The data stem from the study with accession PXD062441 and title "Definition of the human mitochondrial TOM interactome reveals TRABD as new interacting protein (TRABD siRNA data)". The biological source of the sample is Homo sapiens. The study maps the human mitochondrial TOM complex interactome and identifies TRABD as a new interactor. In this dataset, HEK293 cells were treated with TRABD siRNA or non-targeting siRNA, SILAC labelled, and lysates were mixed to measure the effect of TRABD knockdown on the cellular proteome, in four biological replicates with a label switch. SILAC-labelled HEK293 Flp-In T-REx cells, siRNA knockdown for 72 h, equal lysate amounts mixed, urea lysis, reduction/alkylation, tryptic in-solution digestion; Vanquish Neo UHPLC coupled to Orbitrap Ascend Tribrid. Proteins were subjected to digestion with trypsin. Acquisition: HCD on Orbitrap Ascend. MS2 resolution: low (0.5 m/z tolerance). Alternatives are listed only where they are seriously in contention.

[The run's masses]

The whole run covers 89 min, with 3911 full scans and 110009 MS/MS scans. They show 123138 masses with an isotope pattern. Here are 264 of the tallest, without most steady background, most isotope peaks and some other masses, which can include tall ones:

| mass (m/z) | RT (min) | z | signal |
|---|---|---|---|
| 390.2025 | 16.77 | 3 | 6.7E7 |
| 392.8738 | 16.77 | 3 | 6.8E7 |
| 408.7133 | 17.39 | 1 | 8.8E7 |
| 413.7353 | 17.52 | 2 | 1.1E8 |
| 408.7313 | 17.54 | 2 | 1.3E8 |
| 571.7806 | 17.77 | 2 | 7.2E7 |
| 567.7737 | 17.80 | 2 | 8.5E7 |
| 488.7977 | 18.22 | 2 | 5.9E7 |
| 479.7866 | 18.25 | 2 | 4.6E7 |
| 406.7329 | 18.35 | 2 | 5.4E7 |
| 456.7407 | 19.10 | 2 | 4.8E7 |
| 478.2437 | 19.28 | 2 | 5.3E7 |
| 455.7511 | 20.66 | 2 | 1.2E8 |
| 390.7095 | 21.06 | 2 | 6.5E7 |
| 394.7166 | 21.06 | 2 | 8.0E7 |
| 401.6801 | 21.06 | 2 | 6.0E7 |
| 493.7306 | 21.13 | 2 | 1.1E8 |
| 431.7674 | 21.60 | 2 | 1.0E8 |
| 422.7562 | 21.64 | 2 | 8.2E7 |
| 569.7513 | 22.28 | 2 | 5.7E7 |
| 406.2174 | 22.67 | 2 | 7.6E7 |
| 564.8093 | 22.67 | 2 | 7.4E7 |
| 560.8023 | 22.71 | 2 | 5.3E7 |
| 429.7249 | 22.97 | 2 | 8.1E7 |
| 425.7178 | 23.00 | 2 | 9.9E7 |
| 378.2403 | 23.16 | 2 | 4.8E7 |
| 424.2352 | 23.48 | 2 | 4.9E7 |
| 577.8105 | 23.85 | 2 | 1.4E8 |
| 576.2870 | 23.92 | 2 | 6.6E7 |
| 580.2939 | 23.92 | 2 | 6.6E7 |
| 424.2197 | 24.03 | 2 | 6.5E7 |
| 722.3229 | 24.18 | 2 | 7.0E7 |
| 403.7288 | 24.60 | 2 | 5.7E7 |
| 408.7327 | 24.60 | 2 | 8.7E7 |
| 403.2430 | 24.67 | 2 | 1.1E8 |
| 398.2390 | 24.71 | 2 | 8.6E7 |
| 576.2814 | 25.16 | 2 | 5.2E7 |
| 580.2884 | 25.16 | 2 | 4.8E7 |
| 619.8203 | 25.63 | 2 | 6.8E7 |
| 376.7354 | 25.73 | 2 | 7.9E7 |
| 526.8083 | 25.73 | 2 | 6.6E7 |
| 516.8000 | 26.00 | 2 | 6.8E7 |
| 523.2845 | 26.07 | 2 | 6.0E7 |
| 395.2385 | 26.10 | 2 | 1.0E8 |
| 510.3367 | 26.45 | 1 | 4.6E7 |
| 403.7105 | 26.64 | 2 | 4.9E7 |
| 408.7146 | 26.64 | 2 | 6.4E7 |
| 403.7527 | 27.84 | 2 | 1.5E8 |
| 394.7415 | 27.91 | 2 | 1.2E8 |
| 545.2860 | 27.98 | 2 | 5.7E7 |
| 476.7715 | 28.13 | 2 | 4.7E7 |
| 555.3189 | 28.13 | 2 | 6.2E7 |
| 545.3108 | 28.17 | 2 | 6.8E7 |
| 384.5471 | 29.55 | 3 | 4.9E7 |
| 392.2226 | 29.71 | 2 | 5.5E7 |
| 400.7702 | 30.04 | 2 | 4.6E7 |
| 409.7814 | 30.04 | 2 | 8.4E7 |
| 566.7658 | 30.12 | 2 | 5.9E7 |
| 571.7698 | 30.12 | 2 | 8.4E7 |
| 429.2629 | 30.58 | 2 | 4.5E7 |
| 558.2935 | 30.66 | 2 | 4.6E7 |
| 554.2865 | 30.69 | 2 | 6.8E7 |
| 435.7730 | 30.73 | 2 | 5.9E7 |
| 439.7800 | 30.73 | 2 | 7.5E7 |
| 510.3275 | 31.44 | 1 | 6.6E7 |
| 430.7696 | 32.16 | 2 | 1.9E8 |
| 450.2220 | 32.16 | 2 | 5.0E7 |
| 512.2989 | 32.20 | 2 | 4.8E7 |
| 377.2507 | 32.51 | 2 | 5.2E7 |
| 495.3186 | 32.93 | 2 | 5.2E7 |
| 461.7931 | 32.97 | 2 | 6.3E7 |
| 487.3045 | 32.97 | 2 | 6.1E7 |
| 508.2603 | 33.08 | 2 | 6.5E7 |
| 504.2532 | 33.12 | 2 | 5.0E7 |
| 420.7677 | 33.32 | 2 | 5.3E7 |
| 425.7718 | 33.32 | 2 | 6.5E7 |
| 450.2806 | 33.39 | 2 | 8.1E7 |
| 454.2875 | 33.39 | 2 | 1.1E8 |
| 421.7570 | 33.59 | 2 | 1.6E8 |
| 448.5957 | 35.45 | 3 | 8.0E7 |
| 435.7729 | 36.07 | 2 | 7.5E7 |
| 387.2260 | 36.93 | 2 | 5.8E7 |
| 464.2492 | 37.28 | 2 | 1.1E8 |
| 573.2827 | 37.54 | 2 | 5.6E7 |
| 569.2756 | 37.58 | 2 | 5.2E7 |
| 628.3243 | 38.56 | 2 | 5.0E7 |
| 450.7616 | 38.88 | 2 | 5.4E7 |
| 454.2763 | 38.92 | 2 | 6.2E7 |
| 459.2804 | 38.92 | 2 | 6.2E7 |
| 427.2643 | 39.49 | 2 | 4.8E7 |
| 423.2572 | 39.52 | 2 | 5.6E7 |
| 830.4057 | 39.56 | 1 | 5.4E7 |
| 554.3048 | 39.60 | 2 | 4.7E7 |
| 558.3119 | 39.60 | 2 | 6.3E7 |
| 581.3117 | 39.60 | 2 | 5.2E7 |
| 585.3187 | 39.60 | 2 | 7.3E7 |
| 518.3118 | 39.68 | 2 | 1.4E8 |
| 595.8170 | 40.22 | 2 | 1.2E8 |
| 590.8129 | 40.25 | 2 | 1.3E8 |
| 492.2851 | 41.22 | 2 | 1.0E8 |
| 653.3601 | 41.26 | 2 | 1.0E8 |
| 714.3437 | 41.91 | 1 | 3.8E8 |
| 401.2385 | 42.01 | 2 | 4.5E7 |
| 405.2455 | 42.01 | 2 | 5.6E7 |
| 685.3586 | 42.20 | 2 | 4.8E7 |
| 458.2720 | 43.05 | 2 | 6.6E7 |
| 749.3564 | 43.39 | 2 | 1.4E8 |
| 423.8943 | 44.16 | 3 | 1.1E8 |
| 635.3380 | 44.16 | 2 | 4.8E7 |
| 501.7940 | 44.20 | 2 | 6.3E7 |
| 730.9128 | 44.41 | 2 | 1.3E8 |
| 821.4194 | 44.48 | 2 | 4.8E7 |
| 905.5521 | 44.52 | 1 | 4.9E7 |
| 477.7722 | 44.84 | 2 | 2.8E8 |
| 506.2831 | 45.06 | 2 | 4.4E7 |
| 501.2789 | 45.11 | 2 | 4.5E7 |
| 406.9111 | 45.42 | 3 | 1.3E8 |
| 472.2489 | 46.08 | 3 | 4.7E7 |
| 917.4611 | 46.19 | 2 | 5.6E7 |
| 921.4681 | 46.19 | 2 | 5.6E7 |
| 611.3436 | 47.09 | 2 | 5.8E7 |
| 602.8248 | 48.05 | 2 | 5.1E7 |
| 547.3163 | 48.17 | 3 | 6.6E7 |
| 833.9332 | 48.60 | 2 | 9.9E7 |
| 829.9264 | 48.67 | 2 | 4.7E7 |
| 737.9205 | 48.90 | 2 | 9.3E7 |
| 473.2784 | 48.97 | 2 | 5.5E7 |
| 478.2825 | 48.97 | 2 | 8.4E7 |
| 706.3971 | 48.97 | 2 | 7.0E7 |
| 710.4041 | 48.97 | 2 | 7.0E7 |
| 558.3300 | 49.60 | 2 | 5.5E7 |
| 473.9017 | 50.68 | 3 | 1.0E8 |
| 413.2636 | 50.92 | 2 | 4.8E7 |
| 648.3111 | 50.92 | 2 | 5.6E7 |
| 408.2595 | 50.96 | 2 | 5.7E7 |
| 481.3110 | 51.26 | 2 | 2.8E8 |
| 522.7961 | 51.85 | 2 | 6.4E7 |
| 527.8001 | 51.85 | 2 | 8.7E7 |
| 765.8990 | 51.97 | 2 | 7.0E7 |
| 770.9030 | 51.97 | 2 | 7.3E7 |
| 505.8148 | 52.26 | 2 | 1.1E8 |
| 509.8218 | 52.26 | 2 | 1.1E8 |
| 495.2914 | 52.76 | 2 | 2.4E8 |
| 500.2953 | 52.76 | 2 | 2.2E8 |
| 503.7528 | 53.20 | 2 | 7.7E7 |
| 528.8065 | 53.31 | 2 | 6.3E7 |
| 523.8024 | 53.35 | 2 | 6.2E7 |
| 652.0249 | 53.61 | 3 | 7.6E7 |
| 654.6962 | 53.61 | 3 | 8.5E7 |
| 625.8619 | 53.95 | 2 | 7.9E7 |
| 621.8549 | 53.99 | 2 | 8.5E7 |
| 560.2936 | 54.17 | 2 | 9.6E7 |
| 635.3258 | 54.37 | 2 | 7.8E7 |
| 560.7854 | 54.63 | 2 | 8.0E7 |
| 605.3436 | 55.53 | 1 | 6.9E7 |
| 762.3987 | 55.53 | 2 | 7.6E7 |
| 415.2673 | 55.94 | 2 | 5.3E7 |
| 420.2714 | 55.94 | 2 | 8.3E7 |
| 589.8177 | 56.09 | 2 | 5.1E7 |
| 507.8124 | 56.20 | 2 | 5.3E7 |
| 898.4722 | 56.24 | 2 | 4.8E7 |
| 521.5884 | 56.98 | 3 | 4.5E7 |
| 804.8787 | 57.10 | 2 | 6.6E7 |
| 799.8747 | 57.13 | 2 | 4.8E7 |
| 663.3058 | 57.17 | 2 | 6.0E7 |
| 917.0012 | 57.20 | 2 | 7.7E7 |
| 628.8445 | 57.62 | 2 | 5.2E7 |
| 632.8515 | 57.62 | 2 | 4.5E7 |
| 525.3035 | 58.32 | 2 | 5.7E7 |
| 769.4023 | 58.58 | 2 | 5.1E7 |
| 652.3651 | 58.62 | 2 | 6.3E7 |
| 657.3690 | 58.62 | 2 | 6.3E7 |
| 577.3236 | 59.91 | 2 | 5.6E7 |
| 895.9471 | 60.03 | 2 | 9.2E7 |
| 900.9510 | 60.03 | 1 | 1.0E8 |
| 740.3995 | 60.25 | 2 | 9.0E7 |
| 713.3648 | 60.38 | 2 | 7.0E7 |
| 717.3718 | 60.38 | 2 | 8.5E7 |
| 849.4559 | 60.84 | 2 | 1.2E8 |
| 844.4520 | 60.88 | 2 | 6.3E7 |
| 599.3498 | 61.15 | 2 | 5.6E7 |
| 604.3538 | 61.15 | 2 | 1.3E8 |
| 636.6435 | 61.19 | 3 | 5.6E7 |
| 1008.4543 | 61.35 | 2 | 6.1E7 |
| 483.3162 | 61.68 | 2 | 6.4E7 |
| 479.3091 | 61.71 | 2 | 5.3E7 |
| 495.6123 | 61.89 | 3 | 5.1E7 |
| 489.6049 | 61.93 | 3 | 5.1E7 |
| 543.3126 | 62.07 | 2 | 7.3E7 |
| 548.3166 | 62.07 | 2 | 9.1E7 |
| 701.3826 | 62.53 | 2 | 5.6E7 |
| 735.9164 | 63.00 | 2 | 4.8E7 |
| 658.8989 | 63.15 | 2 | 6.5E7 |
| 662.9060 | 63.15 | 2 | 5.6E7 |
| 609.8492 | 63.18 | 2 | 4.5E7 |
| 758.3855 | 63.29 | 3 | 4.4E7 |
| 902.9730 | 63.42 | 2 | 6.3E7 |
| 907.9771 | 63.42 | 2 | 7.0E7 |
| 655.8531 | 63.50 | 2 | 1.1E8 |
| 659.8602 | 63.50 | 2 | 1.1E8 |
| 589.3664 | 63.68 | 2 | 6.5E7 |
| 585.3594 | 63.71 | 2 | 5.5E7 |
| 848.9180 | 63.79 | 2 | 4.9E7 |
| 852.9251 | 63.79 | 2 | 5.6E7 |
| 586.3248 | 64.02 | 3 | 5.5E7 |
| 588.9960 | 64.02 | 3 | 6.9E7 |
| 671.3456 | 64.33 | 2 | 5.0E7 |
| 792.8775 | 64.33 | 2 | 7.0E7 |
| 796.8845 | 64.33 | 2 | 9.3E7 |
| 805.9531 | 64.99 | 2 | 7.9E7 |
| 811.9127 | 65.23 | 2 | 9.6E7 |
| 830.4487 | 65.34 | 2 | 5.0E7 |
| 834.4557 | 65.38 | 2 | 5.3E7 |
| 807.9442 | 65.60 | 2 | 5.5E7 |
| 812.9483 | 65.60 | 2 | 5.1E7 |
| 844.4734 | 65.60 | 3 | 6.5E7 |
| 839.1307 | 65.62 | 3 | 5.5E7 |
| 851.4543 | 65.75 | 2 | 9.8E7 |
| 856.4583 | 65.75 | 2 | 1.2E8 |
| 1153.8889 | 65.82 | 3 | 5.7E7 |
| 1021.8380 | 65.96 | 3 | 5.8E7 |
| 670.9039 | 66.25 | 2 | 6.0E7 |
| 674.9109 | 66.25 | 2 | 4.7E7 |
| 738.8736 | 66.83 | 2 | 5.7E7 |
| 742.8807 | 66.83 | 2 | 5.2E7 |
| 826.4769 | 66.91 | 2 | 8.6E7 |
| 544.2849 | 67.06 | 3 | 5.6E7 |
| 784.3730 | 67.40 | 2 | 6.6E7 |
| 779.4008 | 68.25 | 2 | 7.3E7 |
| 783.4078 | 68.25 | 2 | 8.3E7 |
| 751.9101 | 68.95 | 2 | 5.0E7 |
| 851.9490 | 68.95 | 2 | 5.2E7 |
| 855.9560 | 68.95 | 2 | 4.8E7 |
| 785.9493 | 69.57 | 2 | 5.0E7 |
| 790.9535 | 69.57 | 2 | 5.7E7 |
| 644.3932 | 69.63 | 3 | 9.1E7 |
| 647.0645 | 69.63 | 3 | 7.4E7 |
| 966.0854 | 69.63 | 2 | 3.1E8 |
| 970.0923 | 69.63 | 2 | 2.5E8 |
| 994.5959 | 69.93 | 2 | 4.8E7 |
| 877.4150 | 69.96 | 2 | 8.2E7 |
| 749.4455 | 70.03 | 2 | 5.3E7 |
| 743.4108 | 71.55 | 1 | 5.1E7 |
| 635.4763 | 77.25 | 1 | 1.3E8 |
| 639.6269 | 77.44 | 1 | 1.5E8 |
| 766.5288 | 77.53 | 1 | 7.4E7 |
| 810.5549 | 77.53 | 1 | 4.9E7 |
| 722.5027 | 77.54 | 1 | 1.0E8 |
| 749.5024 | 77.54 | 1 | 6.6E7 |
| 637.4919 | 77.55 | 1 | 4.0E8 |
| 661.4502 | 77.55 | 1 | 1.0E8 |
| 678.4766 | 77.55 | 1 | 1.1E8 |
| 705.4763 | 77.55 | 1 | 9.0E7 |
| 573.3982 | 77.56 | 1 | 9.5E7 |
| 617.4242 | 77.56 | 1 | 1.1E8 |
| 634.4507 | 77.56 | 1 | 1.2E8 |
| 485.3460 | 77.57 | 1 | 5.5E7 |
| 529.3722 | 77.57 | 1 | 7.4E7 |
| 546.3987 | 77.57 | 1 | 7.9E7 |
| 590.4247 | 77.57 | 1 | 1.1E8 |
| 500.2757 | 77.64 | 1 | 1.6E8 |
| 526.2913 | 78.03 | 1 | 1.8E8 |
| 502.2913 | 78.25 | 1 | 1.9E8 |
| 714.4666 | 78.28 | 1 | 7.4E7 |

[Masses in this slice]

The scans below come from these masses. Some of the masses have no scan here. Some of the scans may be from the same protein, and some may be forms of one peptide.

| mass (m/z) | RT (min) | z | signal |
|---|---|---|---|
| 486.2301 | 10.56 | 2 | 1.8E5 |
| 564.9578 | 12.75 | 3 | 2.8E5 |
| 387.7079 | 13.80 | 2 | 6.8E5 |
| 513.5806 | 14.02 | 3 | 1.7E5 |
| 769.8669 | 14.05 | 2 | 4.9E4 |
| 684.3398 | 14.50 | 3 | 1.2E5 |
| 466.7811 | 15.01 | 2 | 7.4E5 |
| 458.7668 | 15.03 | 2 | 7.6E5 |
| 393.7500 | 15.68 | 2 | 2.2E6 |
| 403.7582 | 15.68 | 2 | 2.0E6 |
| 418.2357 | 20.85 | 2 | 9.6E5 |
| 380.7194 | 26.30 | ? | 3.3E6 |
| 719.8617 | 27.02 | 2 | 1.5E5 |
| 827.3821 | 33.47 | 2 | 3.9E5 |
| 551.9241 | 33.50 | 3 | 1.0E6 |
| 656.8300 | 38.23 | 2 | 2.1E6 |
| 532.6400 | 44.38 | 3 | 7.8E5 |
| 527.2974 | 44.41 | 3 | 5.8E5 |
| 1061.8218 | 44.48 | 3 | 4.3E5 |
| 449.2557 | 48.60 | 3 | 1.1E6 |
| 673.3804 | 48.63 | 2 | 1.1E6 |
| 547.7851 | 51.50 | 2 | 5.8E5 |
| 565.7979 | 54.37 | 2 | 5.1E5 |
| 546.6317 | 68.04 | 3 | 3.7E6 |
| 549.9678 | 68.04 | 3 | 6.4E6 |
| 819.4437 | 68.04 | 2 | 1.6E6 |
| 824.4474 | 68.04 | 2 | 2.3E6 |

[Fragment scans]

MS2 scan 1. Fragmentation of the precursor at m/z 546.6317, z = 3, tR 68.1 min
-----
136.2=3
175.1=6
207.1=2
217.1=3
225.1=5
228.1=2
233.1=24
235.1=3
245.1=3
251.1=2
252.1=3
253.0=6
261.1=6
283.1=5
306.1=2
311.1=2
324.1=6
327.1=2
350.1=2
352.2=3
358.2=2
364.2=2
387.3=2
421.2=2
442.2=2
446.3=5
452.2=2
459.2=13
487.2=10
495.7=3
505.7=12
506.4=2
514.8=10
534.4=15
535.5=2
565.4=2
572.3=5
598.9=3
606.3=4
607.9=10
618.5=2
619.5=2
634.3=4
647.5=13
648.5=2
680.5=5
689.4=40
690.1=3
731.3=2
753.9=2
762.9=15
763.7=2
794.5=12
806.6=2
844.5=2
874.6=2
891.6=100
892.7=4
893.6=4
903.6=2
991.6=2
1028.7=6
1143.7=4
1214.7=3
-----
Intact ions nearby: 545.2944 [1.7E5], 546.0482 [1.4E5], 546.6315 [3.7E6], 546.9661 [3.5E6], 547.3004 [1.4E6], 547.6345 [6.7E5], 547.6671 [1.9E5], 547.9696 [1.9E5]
Leading candidate: LFYADHPFIFLVR
Match confidence: confident, 99%
Protein: Serpin H1 (SERPINH1, P50454)
Interpreted peaks: 136.2 -> Imm-Y; 175.1 -> y1; 233.1 -> a2; 261.1 -> b2; 387.3 -> y3; 446.3 -> y7 2+; 487.2 -> b8-H2O 2+; 514.8 -> y8 2+; 534.4 -> y4; 535.5 -> y4 isotope; 572.3 -> y9 2+; 598.9 -> y10-H2O 2+; 607.9 -> y10 2+; 647.5 -> y5; 648.5 -> y5 isotope; 680.5 -> y11-H2O 2+; 689.4 -> y11 2+; 753.9 -> y12-H2O 2+; 762.9 -> y12 2+; 794.5 -> y6; 844.5 -> b7; 891.6 -> y7; 892.7 -> y7 isotope; 991.6 -> b8; 1028.7 -> y8; 1143.7 -> y9; 1214.7 -> y10

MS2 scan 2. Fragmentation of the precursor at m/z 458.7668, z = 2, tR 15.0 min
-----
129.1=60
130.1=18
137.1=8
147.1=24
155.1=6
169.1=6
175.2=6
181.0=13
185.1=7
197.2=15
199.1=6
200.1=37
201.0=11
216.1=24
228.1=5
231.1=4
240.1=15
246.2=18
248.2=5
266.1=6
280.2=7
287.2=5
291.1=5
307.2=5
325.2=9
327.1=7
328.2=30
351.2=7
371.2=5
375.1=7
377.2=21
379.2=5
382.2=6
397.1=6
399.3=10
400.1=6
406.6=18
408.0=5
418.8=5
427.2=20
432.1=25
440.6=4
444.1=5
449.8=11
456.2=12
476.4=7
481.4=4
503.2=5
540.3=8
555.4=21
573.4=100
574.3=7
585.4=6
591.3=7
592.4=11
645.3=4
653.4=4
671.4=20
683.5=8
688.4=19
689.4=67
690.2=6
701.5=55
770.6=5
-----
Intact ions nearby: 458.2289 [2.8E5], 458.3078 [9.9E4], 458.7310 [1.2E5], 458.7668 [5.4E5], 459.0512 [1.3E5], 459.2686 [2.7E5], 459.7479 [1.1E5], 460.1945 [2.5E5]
Leading candidate: SQKPVMVK
Match confidence: confident, 99%
Protein: Large ribosomal subunit protein eL28 (RPL28, P46779)
Interpreted peaks: 129.1 -> y1-H2O; 147.1 -> y1; 199.1 -> b2-NH3; 216.1 -> b2; 228.1 -> y2-H2O; 246.2 -> y2; 287.2 -> y5 2+; 327.1 -> b3-NH3; 351.2 -> y6 2+; 377.2 -> y3; 449.8 -> precursor-H2O 2+; 476.4 -> y4; 540.3 -> b5; 573.4 -> y5; 574.3 -> y5 isotope; 653.4 -> b6-H2O; 671.4 -> b6; 701.5 -> y6; 770.6 -> b7

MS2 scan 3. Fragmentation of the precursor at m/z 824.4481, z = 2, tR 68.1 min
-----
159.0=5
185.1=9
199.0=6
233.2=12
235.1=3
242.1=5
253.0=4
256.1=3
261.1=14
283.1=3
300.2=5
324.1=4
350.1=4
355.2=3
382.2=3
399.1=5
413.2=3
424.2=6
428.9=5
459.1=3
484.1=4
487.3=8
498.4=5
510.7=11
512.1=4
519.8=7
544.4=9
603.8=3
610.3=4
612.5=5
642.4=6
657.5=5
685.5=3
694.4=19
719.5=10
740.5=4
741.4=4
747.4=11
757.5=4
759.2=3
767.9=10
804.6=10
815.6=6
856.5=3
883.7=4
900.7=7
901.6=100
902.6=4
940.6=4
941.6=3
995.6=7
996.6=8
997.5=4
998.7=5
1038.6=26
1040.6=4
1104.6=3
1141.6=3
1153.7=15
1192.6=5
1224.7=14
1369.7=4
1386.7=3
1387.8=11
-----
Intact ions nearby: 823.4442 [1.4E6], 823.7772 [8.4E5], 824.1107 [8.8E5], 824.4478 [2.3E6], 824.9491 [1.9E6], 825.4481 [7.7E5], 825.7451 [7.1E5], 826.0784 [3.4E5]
Relative to scan 1, the neutral mass is about 10.01 Da heavier. Shared peaks include scan 1's b2. Moved by the same mass: that scan's y1 to 185.1, y4 to 544.4, y5 to 657.5, y6 to 804.6, y7 to 901.6.
Leading candidate: LFYADHPFIFLVR[+10.0083]
Match confidence: confident, 99%
Protein: Serpin H1 (SERPINH1, P50454)
Interpreted peaks: 185.1 -> y1; 233.2 -> a2; 261.1 -> b2; 424.2 -> b3; 544.4 -> y4; 610.3 -> b5; 657.5 -> y5; 694.4 -> y11 2+; 719.5 -> a6; 747.4 -> b6; 767.9 -> y12 2+; 804.6 -> y6; 815.6 -> precursor-H2O 2+; 901.6 -> y7; 902.6 -> y7 isotope; 1038.6 -> y8; 1104.6 -> b9; 1153.7 -> y9; 1224.7 -> y10; 1369.7 -> y11-H2O; 1387.8 -> y11

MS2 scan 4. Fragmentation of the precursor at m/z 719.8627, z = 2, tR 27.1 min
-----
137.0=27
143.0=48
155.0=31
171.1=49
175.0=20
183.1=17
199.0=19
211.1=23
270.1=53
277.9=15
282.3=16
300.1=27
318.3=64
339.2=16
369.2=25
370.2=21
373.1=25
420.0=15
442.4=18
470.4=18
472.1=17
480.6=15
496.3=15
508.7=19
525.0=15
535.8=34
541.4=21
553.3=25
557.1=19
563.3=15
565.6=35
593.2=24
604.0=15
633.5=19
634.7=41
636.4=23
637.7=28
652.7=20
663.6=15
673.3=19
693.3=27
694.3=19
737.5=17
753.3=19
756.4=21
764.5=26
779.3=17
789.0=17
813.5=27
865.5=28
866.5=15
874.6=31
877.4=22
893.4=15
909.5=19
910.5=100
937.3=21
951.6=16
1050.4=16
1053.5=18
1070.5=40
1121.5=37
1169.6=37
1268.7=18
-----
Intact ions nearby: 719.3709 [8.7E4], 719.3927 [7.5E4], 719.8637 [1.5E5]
Leading candidate: AVVVC[+57.0215]PK[+8.0142]DEDYK[+8.0142]
Match confidence: confident, 99%
Protein: Heterogeneous nuclear ribonucleoprotein U (HNRNPU, Q00839)
Interpreted peaks: 143.0 -> a2; 155.0 -> y1; 171.1 -> b2; 270.1 -> b3; 300.1 -> y2-H2O; 318.3 -> y2; 369.2 -> b4; 535.8 -> y8 2+; 634.7 -> y10 2+; 813.5 -> y6; 877.4 -> b8; 893.4 -> y7-NH3; 910.5 -> y7; 1053.5 -> y8-NH3; 1070.5 -> y8; 1121.5 -> b10; 1169.6 -> y9; 1268.7 -> y10

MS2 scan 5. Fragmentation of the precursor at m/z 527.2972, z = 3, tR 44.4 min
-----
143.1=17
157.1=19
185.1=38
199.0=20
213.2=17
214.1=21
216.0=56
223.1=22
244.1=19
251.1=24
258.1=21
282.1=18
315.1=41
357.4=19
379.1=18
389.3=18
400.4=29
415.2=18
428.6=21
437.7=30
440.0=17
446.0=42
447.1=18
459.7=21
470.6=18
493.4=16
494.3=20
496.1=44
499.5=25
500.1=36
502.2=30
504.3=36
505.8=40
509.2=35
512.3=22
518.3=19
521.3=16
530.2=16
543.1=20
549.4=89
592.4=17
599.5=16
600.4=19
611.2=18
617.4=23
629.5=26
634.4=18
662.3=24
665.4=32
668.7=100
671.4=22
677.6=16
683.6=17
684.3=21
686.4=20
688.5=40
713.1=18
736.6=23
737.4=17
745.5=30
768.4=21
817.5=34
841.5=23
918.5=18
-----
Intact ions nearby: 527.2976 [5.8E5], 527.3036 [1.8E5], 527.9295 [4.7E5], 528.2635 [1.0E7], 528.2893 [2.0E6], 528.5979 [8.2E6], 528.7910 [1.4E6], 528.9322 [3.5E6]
Leading candidate: HLAGLGLTEAIDKNK
Match confidence: confident, 99%
Protein: Serpin H1 (SERPINH1, P50454)
Interpreted peaks: 223.1 -> a2; 251.1 -> b2; 389.3 -> y3; 459.7 -> y8 2+; 504.3 -> y4; 549.4 -> b6; 617.4 -> y5; 662.3 -> b7; 665.4 -> y13 2+; 671.4 -> y6-NH3; 688.5 -> y6; 745.5 -> b8-H2O; 817.5 -> y7; 918.5 -> y8

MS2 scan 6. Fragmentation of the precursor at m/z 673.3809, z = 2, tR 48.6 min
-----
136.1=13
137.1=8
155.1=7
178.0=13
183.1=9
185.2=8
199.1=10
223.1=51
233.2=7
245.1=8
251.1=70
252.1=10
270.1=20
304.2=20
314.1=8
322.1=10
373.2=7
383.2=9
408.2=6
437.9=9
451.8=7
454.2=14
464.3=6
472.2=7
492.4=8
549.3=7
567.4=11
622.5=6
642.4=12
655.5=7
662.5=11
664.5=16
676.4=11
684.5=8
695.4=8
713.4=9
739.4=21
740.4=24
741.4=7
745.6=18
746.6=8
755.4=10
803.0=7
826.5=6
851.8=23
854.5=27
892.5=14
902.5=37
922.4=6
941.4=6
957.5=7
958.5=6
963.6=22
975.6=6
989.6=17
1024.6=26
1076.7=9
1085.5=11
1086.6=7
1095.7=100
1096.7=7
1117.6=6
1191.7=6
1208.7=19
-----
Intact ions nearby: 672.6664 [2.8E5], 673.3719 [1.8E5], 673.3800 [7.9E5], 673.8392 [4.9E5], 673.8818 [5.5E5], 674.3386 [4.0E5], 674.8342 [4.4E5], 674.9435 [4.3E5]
Compared with scan 5, the neutral mass is about 234.12 Da lighter. The peaks in common include scan 5's b2, b6 and b7. Moved by the same mass: that scan's y3 to 155.1 (y1 here), y4 to 270.1 (y2 here), y5 to 383.2 (y3 here), y6 to 454.2 (y4 here), y8 to 684.5 (y6 here).
Leading candidate: HLAGLGLTEAIDK[+8.0142]
Match confidence: confident, 99%
Protein: Serpin H1 (SERPINH1, P50454)
Interpreted peaks: 155.1 -> y1; 223.1 -> a2; 233.2 -> b2-H2O; 251.1 -> b2; 270.1 -> y2; 304.2 -> b3-H2O; 322.1 -> b3; 383.2 -> y3; 454.2 -> y4; 464.3 -> a5; 492.4 -> b5; 549.3 -> b6; 662.5 -> b7; 664.5 -> precursor-H2O 2+; 684.5 -> y6; 854.5 -> y8; 892.5 -> b9; 963.6 -> b10; 1024.6 -> y10; 1076.7 -> b11; 1095.7 -> y11; 1096.7 -> y11 isotope; 1208.7 -> y12

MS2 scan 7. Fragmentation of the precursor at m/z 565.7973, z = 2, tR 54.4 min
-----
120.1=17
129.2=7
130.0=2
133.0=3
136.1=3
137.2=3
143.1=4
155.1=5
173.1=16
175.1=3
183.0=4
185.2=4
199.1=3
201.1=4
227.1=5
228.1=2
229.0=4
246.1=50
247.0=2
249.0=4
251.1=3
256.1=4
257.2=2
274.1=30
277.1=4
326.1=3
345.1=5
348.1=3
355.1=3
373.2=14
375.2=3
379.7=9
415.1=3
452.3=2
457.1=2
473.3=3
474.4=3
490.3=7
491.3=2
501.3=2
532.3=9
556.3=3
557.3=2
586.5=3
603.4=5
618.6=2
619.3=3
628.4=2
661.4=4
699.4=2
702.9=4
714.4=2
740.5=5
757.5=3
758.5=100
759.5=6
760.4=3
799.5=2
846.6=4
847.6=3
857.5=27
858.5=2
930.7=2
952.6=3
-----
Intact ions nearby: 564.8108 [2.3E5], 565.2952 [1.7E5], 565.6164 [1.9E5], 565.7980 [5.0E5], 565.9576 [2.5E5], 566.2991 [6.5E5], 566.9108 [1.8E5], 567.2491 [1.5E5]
Leading candidate: C[+57.0215]LVPEVTFR[+10.0083]
Match confidence: confident, 99%
Protein: Enhancer of mRNA-decapping protein 3 (EDC3, Q96F86)
Interpreted peaks: 120.1 -> Imm-F; 185.2 -> y1; 246.1 -> a2; 256.1 -> b2-H2O; 274.1 -> b2; 373.2 -> b3; 379.7 -> y6 2+; 452.3 -> b4-H2O; 532.3 -> y4; 661.4 -> y5; 740.5 -> y6-H2O; 758.5 -> y6; 759.5 -> y6 isotope; 799.5 -> b7; 857.5 -> y7; 858.5 -> y7 isotope; 952.6 -> y8-H2O

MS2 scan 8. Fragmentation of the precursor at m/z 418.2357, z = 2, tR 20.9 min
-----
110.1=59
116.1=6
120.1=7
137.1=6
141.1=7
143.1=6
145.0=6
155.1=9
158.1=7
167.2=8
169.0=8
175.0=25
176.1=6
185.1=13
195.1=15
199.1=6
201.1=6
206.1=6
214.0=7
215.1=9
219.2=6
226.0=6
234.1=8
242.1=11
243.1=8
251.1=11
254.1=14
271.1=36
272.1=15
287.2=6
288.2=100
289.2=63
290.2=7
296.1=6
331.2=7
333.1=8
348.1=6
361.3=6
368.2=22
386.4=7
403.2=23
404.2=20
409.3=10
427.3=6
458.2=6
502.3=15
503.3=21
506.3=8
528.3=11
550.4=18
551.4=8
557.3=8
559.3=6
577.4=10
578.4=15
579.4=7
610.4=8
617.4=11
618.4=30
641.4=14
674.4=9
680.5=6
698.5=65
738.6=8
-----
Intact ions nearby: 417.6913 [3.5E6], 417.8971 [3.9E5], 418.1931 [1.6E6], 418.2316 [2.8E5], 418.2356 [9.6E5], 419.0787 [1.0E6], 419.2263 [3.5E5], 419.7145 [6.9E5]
Leading candidate: HGLTLER[+10.0083]
Match confidence: confident, 99%
Protein: Enhancer of mRNA-decapping protein 3 (EDC3, Q96F86)
Interpreted peaks: 185.1 -> y1; 195.1 -> b2; 427.3 -> y3; 528.3 -> y4; 641.4 -> y5; 680.5 -> y6-H2O; 698.5 -> y6

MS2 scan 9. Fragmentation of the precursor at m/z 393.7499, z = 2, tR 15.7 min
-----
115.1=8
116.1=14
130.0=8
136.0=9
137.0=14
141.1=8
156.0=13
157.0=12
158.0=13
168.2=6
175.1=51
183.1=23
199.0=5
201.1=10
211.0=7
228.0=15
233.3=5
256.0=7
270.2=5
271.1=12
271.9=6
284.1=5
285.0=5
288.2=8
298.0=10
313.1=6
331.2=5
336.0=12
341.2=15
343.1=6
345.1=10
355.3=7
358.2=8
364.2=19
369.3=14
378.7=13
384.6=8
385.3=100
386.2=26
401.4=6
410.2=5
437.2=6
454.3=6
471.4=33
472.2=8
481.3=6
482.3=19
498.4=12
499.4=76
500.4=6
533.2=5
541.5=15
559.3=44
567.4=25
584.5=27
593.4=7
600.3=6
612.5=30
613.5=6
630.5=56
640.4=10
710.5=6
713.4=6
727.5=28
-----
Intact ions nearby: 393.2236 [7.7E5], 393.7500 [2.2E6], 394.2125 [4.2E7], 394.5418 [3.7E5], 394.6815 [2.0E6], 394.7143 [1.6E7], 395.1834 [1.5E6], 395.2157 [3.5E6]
Leading candidate: RASAILR
Match confidence: possible, 55%
Alternative assignments: RAASLLR - possible, 40%
Protein: Large ribosomal subunit protein eL28 (RPL28, P46779), if the peptide is right
Interpreted peaks for the first candidate: 158.0 -> y1-NH3; 175.1 -> y1; 211.0 -> b2-NH3; 270.2 -> y2-H2O; 288.2 -> y2; 369.3 -> b4-NH3; 401.4 -> y3; 481.3 -> b5-H2O; 482.3 -> b5-NH3; 499.4 -> b5; 500.4 -> b5 isotope; 559.3 -> y5; 612.5 -> b6; 630.5 -> y6

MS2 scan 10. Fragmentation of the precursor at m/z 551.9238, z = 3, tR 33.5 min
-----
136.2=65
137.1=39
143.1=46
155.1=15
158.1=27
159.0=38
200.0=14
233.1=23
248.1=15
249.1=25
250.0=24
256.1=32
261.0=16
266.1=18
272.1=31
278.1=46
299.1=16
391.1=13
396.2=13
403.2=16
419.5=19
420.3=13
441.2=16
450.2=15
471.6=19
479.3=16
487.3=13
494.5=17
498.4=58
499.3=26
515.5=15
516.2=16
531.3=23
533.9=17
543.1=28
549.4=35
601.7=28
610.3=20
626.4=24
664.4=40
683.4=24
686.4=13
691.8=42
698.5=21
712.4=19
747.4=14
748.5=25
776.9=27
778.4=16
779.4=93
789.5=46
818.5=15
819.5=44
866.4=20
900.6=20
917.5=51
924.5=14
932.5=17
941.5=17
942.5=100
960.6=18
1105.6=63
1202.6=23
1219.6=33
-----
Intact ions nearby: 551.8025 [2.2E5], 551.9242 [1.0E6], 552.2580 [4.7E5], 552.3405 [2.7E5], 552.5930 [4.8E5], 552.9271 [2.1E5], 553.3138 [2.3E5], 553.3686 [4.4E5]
Leading candidate: TGLYNYYDDEK[+8.0142]EK[+8.0142]
Match confidence: confident, 99%
Protein: Serpin H1 (SERPINH1, P50454)
Interpreted peaks: 136.2 -> Imm-Y; 155.1 -> y1; 159.0 -> b2; 272.1 -> b3; 420.3 -> y3; 531.3 -> b5-H2O or y4-H2O; 549.4 -> y4; 610.3 -> y9 2+; 664.4 -> y5; 691.8 -> y10 2+; 712.4 -> b6; 748.5 -> y11 2+; 776.9 -> y12 2+; 779.4 -> y6; 924.5 -> y7-H2O; 942.5 -> y7; 1105.6 -> y8; 1202.6 -> y9-NH3; 1219.6 -> y9

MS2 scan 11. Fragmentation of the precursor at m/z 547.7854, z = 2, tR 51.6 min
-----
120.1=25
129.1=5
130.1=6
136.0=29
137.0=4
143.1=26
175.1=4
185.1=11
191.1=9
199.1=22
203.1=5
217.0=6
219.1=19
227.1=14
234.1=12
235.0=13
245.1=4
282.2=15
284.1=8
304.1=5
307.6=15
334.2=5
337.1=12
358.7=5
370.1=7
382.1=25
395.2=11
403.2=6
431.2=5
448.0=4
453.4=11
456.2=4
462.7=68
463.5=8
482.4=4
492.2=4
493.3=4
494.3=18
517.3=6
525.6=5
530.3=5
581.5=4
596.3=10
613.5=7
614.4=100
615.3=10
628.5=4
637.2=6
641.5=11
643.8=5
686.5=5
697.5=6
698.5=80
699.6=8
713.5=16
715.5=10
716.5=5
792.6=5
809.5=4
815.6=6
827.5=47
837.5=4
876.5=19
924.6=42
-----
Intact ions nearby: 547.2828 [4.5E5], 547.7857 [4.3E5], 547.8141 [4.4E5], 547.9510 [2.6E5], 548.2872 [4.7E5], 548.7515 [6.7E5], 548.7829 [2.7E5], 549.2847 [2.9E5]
Leading candidate: FAYVPFGAGR[+10.0083]
Match confidence: confident, 99%
Protein: Lanosterol 14-alpha demethylase (CYP51A1, Q16850)
Interpreted peaks: 136.0 -> Imm-Y; 185.1 -> y1; 191.1 -> a2; 219.1 -> b2; 307.6 -> y6 2+; 370.1 -> y4; 382.1 -> b3; 517.3 -> y5; 614.4 -> y6; 615.3 -> y6 isotope; 713.5 -> y7; 876.5 -> y8

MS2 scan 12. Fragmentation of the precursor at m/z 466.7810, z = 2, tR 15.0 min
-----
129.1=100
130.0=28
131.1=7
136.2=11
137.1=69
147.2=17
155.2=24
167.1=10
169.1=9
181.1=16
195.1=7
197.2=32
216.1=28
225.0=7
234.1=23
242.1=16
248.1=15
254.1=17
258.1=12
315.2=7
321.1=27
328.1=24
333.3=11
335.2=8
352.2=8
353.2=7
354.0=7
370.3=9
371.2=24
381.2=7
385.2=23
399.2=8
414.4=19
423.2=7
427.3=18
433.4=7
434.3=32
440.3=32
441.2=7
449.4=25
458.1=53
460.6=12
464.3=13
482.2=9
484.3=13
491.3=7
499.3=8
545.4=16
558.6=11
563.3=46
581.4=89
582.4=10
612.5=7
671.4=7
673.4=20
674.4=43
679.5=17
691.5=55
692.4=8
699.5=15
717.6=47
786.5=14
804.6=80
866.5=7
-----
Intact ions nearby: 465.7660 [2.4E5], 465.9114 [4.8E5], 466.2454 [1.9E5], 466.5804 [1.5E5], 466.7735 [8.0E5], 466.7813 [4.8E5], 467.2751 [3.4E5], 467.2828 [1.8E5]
Leading candidate: SQK[+8.0142]PVMVK[+8.0142]
Match confidence: confident, 99%
Protein: Large ribosomal subunit protein eL28 (RPL28, P46779)
Interpreted peaks: 155.2 -> y1; 216.1 -> b2; 254.1 -> y2; 335.2 -> b3-NH3; 352.2 -> b3; 385.2 -> y3; 449.4 -> b4; 458.1 -> precursor-H2O 2+; 484.3 -> y4; 581.4 -> y5; 582.4 -> y5 isotope; 679.5 -> b6; 717.6 -> y6

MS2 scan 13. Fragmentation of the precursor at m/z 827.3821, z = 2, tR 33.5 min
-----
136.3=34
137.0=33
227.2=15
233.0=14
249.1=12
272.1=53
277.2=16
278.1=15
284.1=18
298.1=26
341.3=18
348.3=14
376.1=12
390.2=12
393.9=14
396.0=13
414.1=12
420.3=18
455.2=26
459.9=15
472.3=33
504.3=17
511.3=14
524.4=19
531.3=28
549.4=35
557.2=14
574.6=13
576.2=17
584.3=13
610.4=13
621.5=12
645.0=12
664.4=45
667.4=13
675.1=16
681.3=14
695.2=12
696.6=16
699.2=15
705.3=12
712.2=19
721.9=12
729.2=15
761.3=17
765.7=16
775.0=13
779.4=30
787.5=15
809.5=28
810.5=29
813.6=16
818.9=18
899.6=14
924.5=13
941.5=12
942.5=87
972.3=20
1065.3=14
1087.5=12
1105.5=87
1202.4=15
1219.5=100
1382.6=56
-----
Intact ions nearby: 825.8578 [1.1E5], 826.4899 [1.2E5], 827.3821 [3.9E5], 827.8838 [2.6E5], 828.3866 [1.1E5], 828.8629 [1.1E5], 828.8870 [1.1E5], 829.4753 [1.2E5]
Same neutral mass as scan 10, at another charge and at about the same time. Recurring here: scan 10's y3, y4, y5, y6, y7, y8, y9 and y9 2+.
Leading candidate: TGLYNYYDDEK[+8.0142]EK[+8.0142]
Match confidence: confident, 99%
Protein: Serpin H1 (SERPINH1, P50454)
Interpreted peaks: 136.3 -> Imm-Y; 137.0 -> y1-H2O; 272.1 -> b3; 284.1 -> y2; 390.2 -> y6 2+; 420.3 -> y3; 531.3 -> b5-H2O; 549.4 -> y4; 610.4 -> y9 2+; 664.4 -> y5; 712.2 -> b6; 779.4 -> y6; 924.5 -> y7-H2O; 942.5 -> y7; 972.3 -> b8-H2O; 1087.5 -> y8-H2O or b9-H2O; 1105.5 -> y8; 1219.5 -> y9; 1382.6 -> y10

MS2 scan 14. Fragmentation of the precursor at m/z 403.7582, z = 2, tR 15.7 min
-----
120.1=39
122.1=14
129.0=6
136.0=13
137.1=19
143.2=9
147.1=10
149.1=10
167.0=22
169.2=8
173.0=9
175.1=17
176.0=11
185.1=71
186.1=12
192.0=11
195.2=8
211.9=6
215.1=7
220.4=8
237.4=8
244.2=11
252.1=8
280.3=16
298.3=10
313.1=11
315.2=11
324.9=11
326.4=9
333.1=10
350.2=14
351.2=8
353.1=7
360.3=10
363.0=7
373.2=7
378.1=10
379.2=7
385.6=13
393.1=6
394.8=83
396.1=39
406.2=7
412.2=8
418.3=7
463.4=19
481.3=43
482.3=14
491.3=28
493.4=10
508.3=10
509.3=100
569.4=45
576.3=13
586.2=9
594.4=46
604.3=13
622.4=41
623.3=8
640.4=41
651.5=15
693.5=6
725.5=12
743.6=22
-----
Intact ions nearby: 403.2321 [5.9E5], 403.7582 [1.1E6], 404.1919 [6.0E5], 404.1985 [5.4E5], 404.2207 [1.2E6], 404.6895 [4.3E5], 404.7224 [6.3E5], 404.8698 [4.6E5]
Leading candidate: R[+10.0083]ASAILR[+10.0083]
Match confidence: confident, 99%
Protein: Large ribosomal subunit protein eL28 (RPL28, P46779)
Interpreted peaks: 185.1 -> y1; 298.3 -> y2; 394.8 -> precursor-H2O 2+; 396.1 -> b4; 491.3 -> b5-H2O; 509.3 -> b5; 569.4 -> y5; 604.3 -> b6-H2O; 622.4 -> b6; 623.3 -> b6 isotope; 640.4 -> y6

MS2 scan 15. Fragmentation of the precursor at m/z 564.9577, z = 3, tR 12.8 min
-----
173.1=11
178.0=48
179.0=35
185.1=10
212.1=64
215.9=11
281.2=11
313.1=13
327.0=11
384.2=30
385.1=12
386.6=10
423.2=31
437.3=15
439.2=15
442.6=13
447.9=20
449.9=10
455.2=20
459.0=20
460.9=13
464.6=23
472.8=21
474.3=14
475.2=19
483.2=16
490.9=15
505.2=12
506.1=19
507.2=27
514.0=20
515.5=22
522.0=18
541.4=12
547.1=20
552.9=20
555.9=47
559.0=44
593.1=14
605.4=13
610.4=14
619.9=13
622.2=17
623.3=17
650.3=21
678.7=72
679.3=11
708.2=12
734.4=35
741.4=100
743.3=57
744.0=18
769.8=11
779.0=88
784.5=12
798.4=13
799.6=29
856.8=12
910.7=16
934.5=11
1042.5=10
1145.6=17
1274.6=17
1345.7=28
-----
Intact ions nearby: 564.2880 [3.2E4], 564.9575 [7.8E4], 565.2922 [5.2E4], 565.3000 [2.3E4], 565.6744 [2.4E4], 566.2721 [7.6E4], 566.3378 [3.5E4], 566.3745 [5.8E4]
Leading candidate: K[+8.0142]AEGGGGGGR[+10.0083]PGAPAAGDGK[+8.0142]
Match confidence: confident, 99%
Protein: Heterogeneous nuclear ribonucleoprotein U (HNRNPU, Q00839)
Interpreted peaks: 212.1 -> y2; 327.0 -> y3; 384.2 -> y4; 423.2 -> b10 2+; 437.3 -> b16 3+ or y5-H2O; 455.2 -> y5; 555.9 -> y13-H2O 2+; 559.0 -> precursor-H2O 3+; 605.4 -> y7-H2O or b8-NH3; 619.9 -> b15 2+; 622.2 -> b8 or y15 2+; 623.3 -> y7; 650.3 -> y16 2+; 678.7 -> y17 2+; 679.3 -> b9; 734.4 -> y9-NH3 or y18-H2O 2+; 741.4 -> b18 2+; 743.3 -> y18 2+; 769.8 -> b19 2+ or y19-H2O 2+; 779.0 -> y19 2+

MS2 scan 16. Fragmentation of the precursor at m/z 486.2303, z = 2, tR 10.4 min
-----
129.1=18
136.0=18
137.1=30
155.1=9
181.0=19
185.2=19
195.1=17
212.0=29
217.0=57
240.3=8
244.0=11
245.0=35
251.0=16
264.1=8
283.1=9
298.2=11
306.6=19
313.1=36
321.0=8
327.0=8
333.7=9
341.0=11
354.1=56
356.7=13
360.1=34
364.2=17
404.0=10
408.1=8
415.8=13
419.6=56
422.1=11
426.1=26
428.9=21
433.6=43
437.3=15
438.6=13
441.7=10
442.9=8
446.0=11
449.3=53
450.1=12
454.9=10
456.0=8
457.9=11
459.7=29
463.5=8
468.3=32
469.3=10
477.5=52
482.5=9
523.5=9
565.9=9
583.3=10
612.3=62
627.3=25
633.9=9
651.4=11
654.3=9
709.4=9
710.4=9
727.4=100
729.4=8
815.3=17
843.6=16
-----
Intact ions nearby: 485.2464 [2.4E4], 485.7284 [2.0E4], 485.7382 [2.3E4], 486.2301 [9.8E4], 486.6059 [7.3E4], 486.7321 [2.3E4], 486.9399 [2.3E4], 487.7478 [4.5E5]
Leading candidate: DEDYK[+8.0142]QR[+10.0083]
Match confidence: confident, 99%
Protein: Heterogeneous nuclear ribonucleoprotein U (HNRNPU, Q00839)
Interpreted peaks: 136.0 -> Imm-Y; 185.2 -> y1; 217.0 -> a2; 245.0 -> b2; 306.6 -> y4 2+; 313.1 -> y2; 321.0 -> b5-H2O 2+; 360.1 -> b3; 364.2 -> y5 2+; 428.9 -> y6 2+; 449.3 -> y3; 477.5 -> precursor-H2O 2+; 612.3 -> y4; 727.4 -> y5

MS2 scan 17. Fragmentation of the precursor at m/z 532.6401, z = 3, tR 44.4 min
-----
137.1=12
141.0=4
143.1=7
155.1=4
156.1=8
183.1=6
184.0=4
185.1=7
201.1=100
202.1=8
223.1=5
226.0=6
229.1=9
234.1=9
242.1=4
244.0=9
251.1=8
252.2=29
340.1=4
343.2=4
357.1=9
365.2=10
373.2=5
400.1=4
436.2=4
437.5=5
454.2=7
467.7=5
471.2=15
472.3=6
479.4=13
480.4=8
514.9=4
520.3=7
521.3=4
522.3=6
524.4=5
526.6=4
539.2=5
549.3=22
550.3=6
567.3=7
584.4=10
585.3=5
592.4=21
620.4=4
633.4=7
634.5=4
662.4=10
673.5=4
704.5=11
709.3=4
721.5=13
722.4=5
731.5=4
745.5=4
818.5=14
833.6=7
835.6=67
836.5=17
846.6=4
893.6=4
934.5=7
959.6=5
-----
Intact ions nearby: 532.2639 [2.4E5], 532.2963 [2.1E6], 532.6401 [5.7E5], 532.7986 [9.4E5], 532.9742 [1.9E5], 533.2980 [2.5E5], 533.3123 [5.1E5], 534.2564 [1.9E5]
Compared with scan 5, the neutral mass is about 16.03 Da heavier. The peaks in common include scan 5's b6 and b7. Shifted by that mass: scan 5's y4 to 520.3, y5 to 633.4, y6 to 704.5, y7 to 833.6, y8 to 934.5.
Leading candidate: HLAGLGLTEAIDK[+8.0142]NK[+8.0142]
Match confidence: confident, 99%
Protein: Serpin H1 (SERPINH1, P50454)
Interpreted peaks: 137.1 -> y1-H2O; 155.1 -> y1; 223.1 -> a2; 234.1 -> b2-NH3; 252.2 -> y2-NH3; 520.3 -> y4; 524.4 -> y9 2+; 549.3 -> b6; 550.3 -> b6 isotope; 633.4 -> y5; 662.4 -> b7; 673.5 -> y13 2+; 704.5 -> y6; 721.5 -> b14 2+; 745.5 -> b8-H2O; 833.6 -> y7; 934.5 -> y8

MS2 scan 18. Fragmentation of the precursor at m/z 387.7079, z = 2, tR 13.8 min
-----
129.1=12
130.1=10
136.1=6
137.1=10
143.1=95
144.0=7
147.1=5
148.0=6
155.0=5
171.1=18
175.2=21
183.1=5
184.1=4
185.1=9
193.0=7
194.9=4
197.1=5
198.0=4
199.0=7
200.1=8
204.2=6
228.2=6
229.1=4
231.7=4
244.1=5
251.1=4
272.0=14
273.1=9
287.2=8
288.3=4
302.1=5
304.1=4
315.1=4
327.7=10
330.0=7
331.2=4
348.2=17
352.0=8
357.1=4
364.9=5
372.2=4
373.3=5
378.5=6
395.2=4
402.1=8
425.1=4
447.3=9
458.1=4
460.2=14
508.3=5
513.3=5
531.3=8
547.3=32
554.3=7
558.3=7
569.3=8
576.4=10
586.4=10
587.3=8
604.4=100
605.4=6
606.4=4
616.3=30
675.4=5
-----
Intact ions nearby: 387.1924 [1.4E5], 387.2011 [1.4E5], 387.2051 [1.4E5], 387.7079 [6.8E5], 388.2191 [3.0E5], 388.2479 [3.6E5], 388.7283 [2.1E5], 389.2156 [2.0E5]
Leading candidate: AATASPTR
Match confidence: likely, 75%
Alternative assignments: SQVSTPR - unlikely, 20%
Protein: Complement component C1q receptor (CD93, Q9NPY3), if the peptide is right
Interpreted peaks for the first candidate: 143.1 -> b2; 175.2 -> y1; 244.1 -> b3; 287.2 -> a4; 315.1 -> b4; 373.3 -> y3; 460.2 -> y4; 513.3 -> y5-H2O; 531.3 -> y5

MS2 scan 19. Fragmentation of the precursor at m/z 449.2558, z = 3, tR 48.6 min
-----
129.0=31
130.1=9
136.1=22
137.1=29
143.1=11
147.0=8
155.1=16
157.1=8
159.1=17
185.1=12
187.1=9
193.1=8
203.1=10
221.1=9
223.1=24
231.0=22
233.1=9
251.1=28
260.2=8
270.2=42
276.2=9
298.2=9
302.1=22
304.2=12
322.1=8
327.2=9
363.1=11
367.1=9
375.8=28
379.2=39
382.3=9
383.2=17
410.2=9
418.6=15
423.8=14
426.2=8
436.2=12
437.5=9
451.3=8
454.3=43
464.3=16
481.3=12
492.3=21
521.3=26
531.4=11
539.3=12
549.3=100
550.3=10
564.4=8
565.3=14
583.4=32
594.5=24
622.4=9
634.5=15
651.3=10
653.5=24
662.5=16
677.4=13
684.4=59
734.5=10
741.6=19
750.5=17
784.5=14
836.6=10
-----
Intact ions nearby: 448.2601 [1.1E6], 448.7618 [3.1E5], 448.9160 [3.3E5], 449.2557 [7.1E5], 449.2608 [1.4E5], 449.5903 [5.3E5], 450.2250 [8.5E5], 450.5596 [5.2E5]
Same neutral mass as scan 6, at another charge and at about the same time. Shared peaks include scan 6's b3, b5, b6, y1, y2, y3, y4 and y6.
Leading candidate: HLAGLGLTEAIDK[+8.0142]
Match confidence: confident, 99%
Protein: Serpin H1 (SERPINH1, P50454)
Interpreted peaks: 137.1 -> y1-H2O; 155.1 -> y1; 223.1 -> a2; 233.1 -> b2-H2O; 251.1 -> b2; 270.2 -> y2; 304.2 -> b3-H2O; 322.1 -> b3; 379.2 -> b4; 382.3 -> b8 2+; 383.2 -> y3; 454.3 -> y4; 464.3 -> a5; 492.3 -> b5; 549.3 -> b6; 550.3 -> b6 isotope; 565.3 -> y5-H2O; 583.4 -> y5; 684.4 -> y6

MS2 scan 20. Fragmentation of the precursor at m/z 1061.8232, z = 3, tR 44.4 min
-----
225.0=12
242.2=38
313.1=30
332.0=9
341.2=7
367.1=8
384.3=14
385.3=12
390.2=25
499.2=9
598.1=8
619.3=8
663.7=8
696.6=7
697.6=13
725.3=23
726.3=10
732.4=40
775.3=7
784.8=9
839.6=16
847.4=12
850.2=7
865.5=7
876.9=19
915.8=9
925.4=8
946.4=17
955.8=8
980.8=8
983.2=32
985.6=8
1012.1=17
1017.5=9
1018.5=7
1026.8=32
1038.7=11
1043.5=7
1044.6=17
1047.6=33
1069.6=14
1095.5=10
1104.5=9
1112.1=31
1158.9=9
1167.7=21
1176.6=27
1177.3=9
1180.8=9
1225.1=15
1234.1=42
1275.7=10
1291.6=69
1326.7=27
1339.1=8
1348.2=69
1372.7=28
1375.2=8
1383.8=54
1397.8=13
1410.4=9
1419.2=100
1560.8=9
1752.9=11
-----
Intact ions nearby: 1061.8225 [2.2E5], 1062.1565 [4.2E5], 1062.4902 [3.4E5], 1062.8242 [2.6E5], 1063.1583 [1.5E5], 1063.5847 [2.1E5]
Leading candidate: LQAALDDEEAGGRPAM[+57.0215]EPGNGSLDLGGDSAGR
Match confidence: unlikely, 25%
Alternative assignments: LQAALDDEEAGGRPAME[+57.0215]PGNGSLDLGGDSAGR - unlikely, 10%
Protein: Heterogeneous nuclear ribonucleoprotein U (HNRNPU, Q00839), if the peptide is right
Interpreted peaks for the first candidate: 242.2 -> b2; 313.1 -> b3; 384.3 -> b4; 390.2 -> y4; 619.3 -> y7; 663.7 -> b13 2+; 732.4 -> y8; 847.4 -> y9; 946.4 -> b18-NH3 2+ or b18-H2O 2+; 983.2 -> b19 2+; 985.6 -> b9; 1047.6 -> y11; 1095.5 -> b11-H2O; 1104.5 -> y12; 1275.7 -> y14; 1326.7 -> b13; 1372.7 -> y15; 1397.8 -> b28 2+

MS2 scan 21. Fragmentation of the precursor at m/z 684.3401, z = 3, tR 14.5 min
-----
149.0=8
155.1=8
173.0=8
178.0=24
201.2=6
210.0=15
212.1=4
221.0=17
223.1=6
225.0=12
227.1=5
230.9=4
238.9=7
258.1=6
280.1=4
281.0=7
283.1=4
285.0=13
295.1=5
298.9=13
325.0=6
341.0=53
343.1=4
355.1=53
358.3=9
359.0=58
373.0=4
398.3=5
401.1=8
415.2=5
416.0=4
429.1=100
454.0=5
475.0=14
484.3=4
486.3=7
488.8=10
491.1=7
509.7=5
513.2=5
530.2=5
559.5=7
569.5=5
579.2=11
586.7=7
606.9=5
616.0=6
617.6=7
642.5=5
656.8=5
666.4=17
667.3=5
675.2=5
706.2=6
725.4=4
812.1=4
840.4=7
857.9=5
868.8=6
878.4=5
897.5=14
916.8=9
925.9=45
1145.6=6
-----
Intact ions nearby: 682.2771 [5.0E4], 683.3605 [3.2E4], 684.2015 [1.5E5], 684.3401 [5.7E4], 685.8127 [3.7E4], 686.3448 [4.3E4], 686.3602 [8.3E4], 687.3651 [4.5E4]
Leading candidate: AEGGGGGGR[+10.0083]PGAPAAGDGK[+8.0142]TEQK[+8.0142]
Match confidence: confident, 99%
Protein: Heterogeneous nuclear ribonucleoprotein U (HNRNPU, Q00839)
Interpreted peaks: 155.1 -> y1; 173.0 -> a2; 201.2 -> b2; 258.1 -> b3; 283.1 -> y2; 355.1 -> b9 2+; 401.1 -> a6; 429.1 -> b6; 486.3 -> b7; 513.2 -> y4; 559.5 -> y11 2+; 616.0 -> b16 2+; 840.4 -> y18 2+; 878.4 -> y8; 897.5 -> y20 2+; 925.9 -> y21 2+

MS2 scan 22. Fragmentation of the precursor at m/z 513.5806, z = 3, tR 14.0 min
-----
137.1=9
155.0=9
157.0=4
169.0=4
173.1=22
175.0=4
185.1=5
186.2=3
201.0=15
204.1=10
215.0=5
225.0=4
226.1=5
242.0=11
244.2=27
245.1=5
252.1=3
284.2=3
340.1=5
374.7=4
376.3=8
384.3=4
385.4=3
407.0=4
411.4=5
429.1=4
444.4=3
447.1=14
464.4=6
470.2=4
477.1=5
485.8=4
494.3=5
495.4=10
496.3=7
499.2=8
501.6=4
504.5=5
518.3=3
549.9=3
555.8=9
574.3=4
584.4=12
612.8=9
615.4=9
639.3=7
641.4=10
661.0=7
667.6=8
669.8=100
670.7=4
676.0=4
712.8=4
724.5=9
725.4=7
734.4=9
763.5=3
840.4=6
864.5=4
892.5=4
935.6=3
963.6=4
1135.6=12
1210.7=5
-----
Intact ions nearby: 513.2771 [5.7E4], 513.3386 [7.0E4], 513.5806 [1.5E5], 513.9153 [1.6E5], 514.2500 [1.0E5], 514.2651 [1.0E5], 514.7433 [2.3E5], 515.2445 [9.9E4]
Relative to scan 21, the neutral mass is about 512.28 Da lighter. The peaks in common include that scan's b2. Moved by the same mass, divided by the ion's charge: that scan's y18 2+ to 584.4 (y14 2+ here), y20 2+ to 641.4 (y16 2+ here), y21 2+ to 669.8 (y17 2+ here).
Leading candidate: AEGGGGGGRPGAPAAGDGK
Match confidence: confident, 99%
Protein: Heterogeneous nuclear ribonucleoprotein U (HNRNPU, Q00839)
Interpreted peaks: 173.1 -> a2; 201.0 -> b2; 204.1 -> y2; 376.3 -> y4; 447.1 -> y5 or y17 3+; 555.8 -> y13 2+; 584.4 -> y14 2+; 612.8 -> y15 2+; 615.4 -> y7; 641.4 -> y16 2+; 669.8 -> y17 2+; 734.4 -> y18 2+; 840.4 -> y10

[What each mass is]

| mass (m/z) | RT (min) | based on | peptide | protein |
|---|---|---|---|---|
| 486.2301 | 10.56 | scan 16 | DEDYK[+8.0142]QR[+10.0083] | HNRNPU |
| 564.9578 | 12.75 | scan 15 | K[+8.0142]AEGGGGGGR[+10.0083]PGAPAAGDGK[+8.0142] | HNRNPU |
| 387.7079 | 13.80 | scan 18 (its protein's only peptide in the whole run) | AATASPTR (uncertain) | CD93, if the peptide is right (rests on one peptide) |
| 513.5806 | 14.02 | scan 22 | AEGGGGGGRPGAPAAGDGK | HNRNPU |
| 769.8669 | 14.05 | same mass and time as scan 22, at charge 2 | AEGGGGGGRPGAPAAGDGK | HNRNPU |
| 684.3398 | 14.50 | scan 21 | AEGGGGGGR[+10.0083]PGAPAAGDGK[+8.0142]TEQK[+8.0142] | HNRNPU |
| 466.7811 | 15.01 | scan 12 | SQK[+8.0142]PVMVK[+8.0142] | RPL28 |
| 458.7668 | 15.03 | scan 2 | SQKPVMVK | RPL28 |
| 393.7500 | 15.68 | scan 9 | RASAILR (uncertain) | RPL28, if the peptide is right |
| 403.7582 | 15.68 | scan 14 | R[+10.0083]ASAILR[+10.0083] | RPL28 |
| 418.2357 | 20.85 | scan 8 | HGLTLER[+10.0083] | EDC3 |
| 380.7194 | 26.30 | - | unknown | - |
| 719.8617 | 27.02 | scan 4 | AVVVC[+57.0215]PK[+8.0142]DEDYK[+8.0142] | HNRNPU |
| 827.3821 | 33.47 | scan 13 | TGLYNYYDDEK[+8.0142]EK[+8.0142] | SERPINH1 |
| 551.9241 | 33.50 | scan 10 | TGLYNYYDDEK[+8.0142]EK[+8.0142] | SERPINH1 |
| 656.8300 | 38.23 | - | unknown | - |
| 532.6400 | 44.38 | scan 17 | HLAGLGLTEAIDK[+8.0142]NK[+8.0142] | SERPINH1 |
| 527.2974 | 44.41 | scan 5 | HLAGLGLTEAIDKNK | SERPINH1 |
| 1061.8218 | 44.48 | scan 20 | LQAALDDEEAGGRPAM[+57.0215]EPGNGSLDLGGDSAGR (only a guess) | HNRNPU, if the peptide is right |
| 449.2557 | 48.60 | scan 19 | HLAGLGLTEAIDK[+8.0142] | SERPINH1 |
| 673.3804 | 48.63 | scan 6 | HLAGLGLTEAIDK[+8.0142] | SERPINH1 |
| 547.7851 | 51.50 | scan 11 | FAYVPFGAGR[+10.0083] | CYP51A1 |
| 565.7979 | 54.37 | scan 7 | C[+57.0215]LVPEVTFR[+10.0083] | EDC3 |
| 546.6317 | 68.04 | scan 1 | LFYADHPFIFLVR | SERPINH1 |
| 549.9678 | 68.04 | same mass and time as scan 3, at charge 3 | LFYADHPFIFLVR[+10.0083] | SERPINH1 |
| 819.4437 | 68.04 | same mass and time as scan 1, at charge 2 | LFYADHPFIFLVR | SERPINH1 |
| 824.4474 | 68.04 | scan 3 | LFYADHPFIFLVR[+10.0083] | SERPINH1 |

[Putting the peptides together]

- Scans 1, 3, 5, 6, 10, 13, 17 and 19: 4 peptides of Serpin H1 (SERPINH1, P50454). These scans cover residues 240-252, 320-334 and 381-393 of its 418 residues.
- Scans 2, 12 and 14: 2 peptides of Large ribosomal subunit protein eL28 (RPL28, P46779). These scans cover residues 113-127 of its 137 residues. Scan 9 may belong here too.
- Scans 4, 15, 16, 21 and 22: 5 peptides of Heterogeneous nuclear ribonucleoprotein U (HNRNPU, Q00839). These scans cover residues 215-238 and 603-616 of its 825 residues. Scan 20 may belong here too.
- Scans 7 and 8: 2 peptides of Enhancer of mRNA-decapping protein 3 (EDC3, Q96F86). These scans cover residues 47-55 and 297-303 of its 508 residues.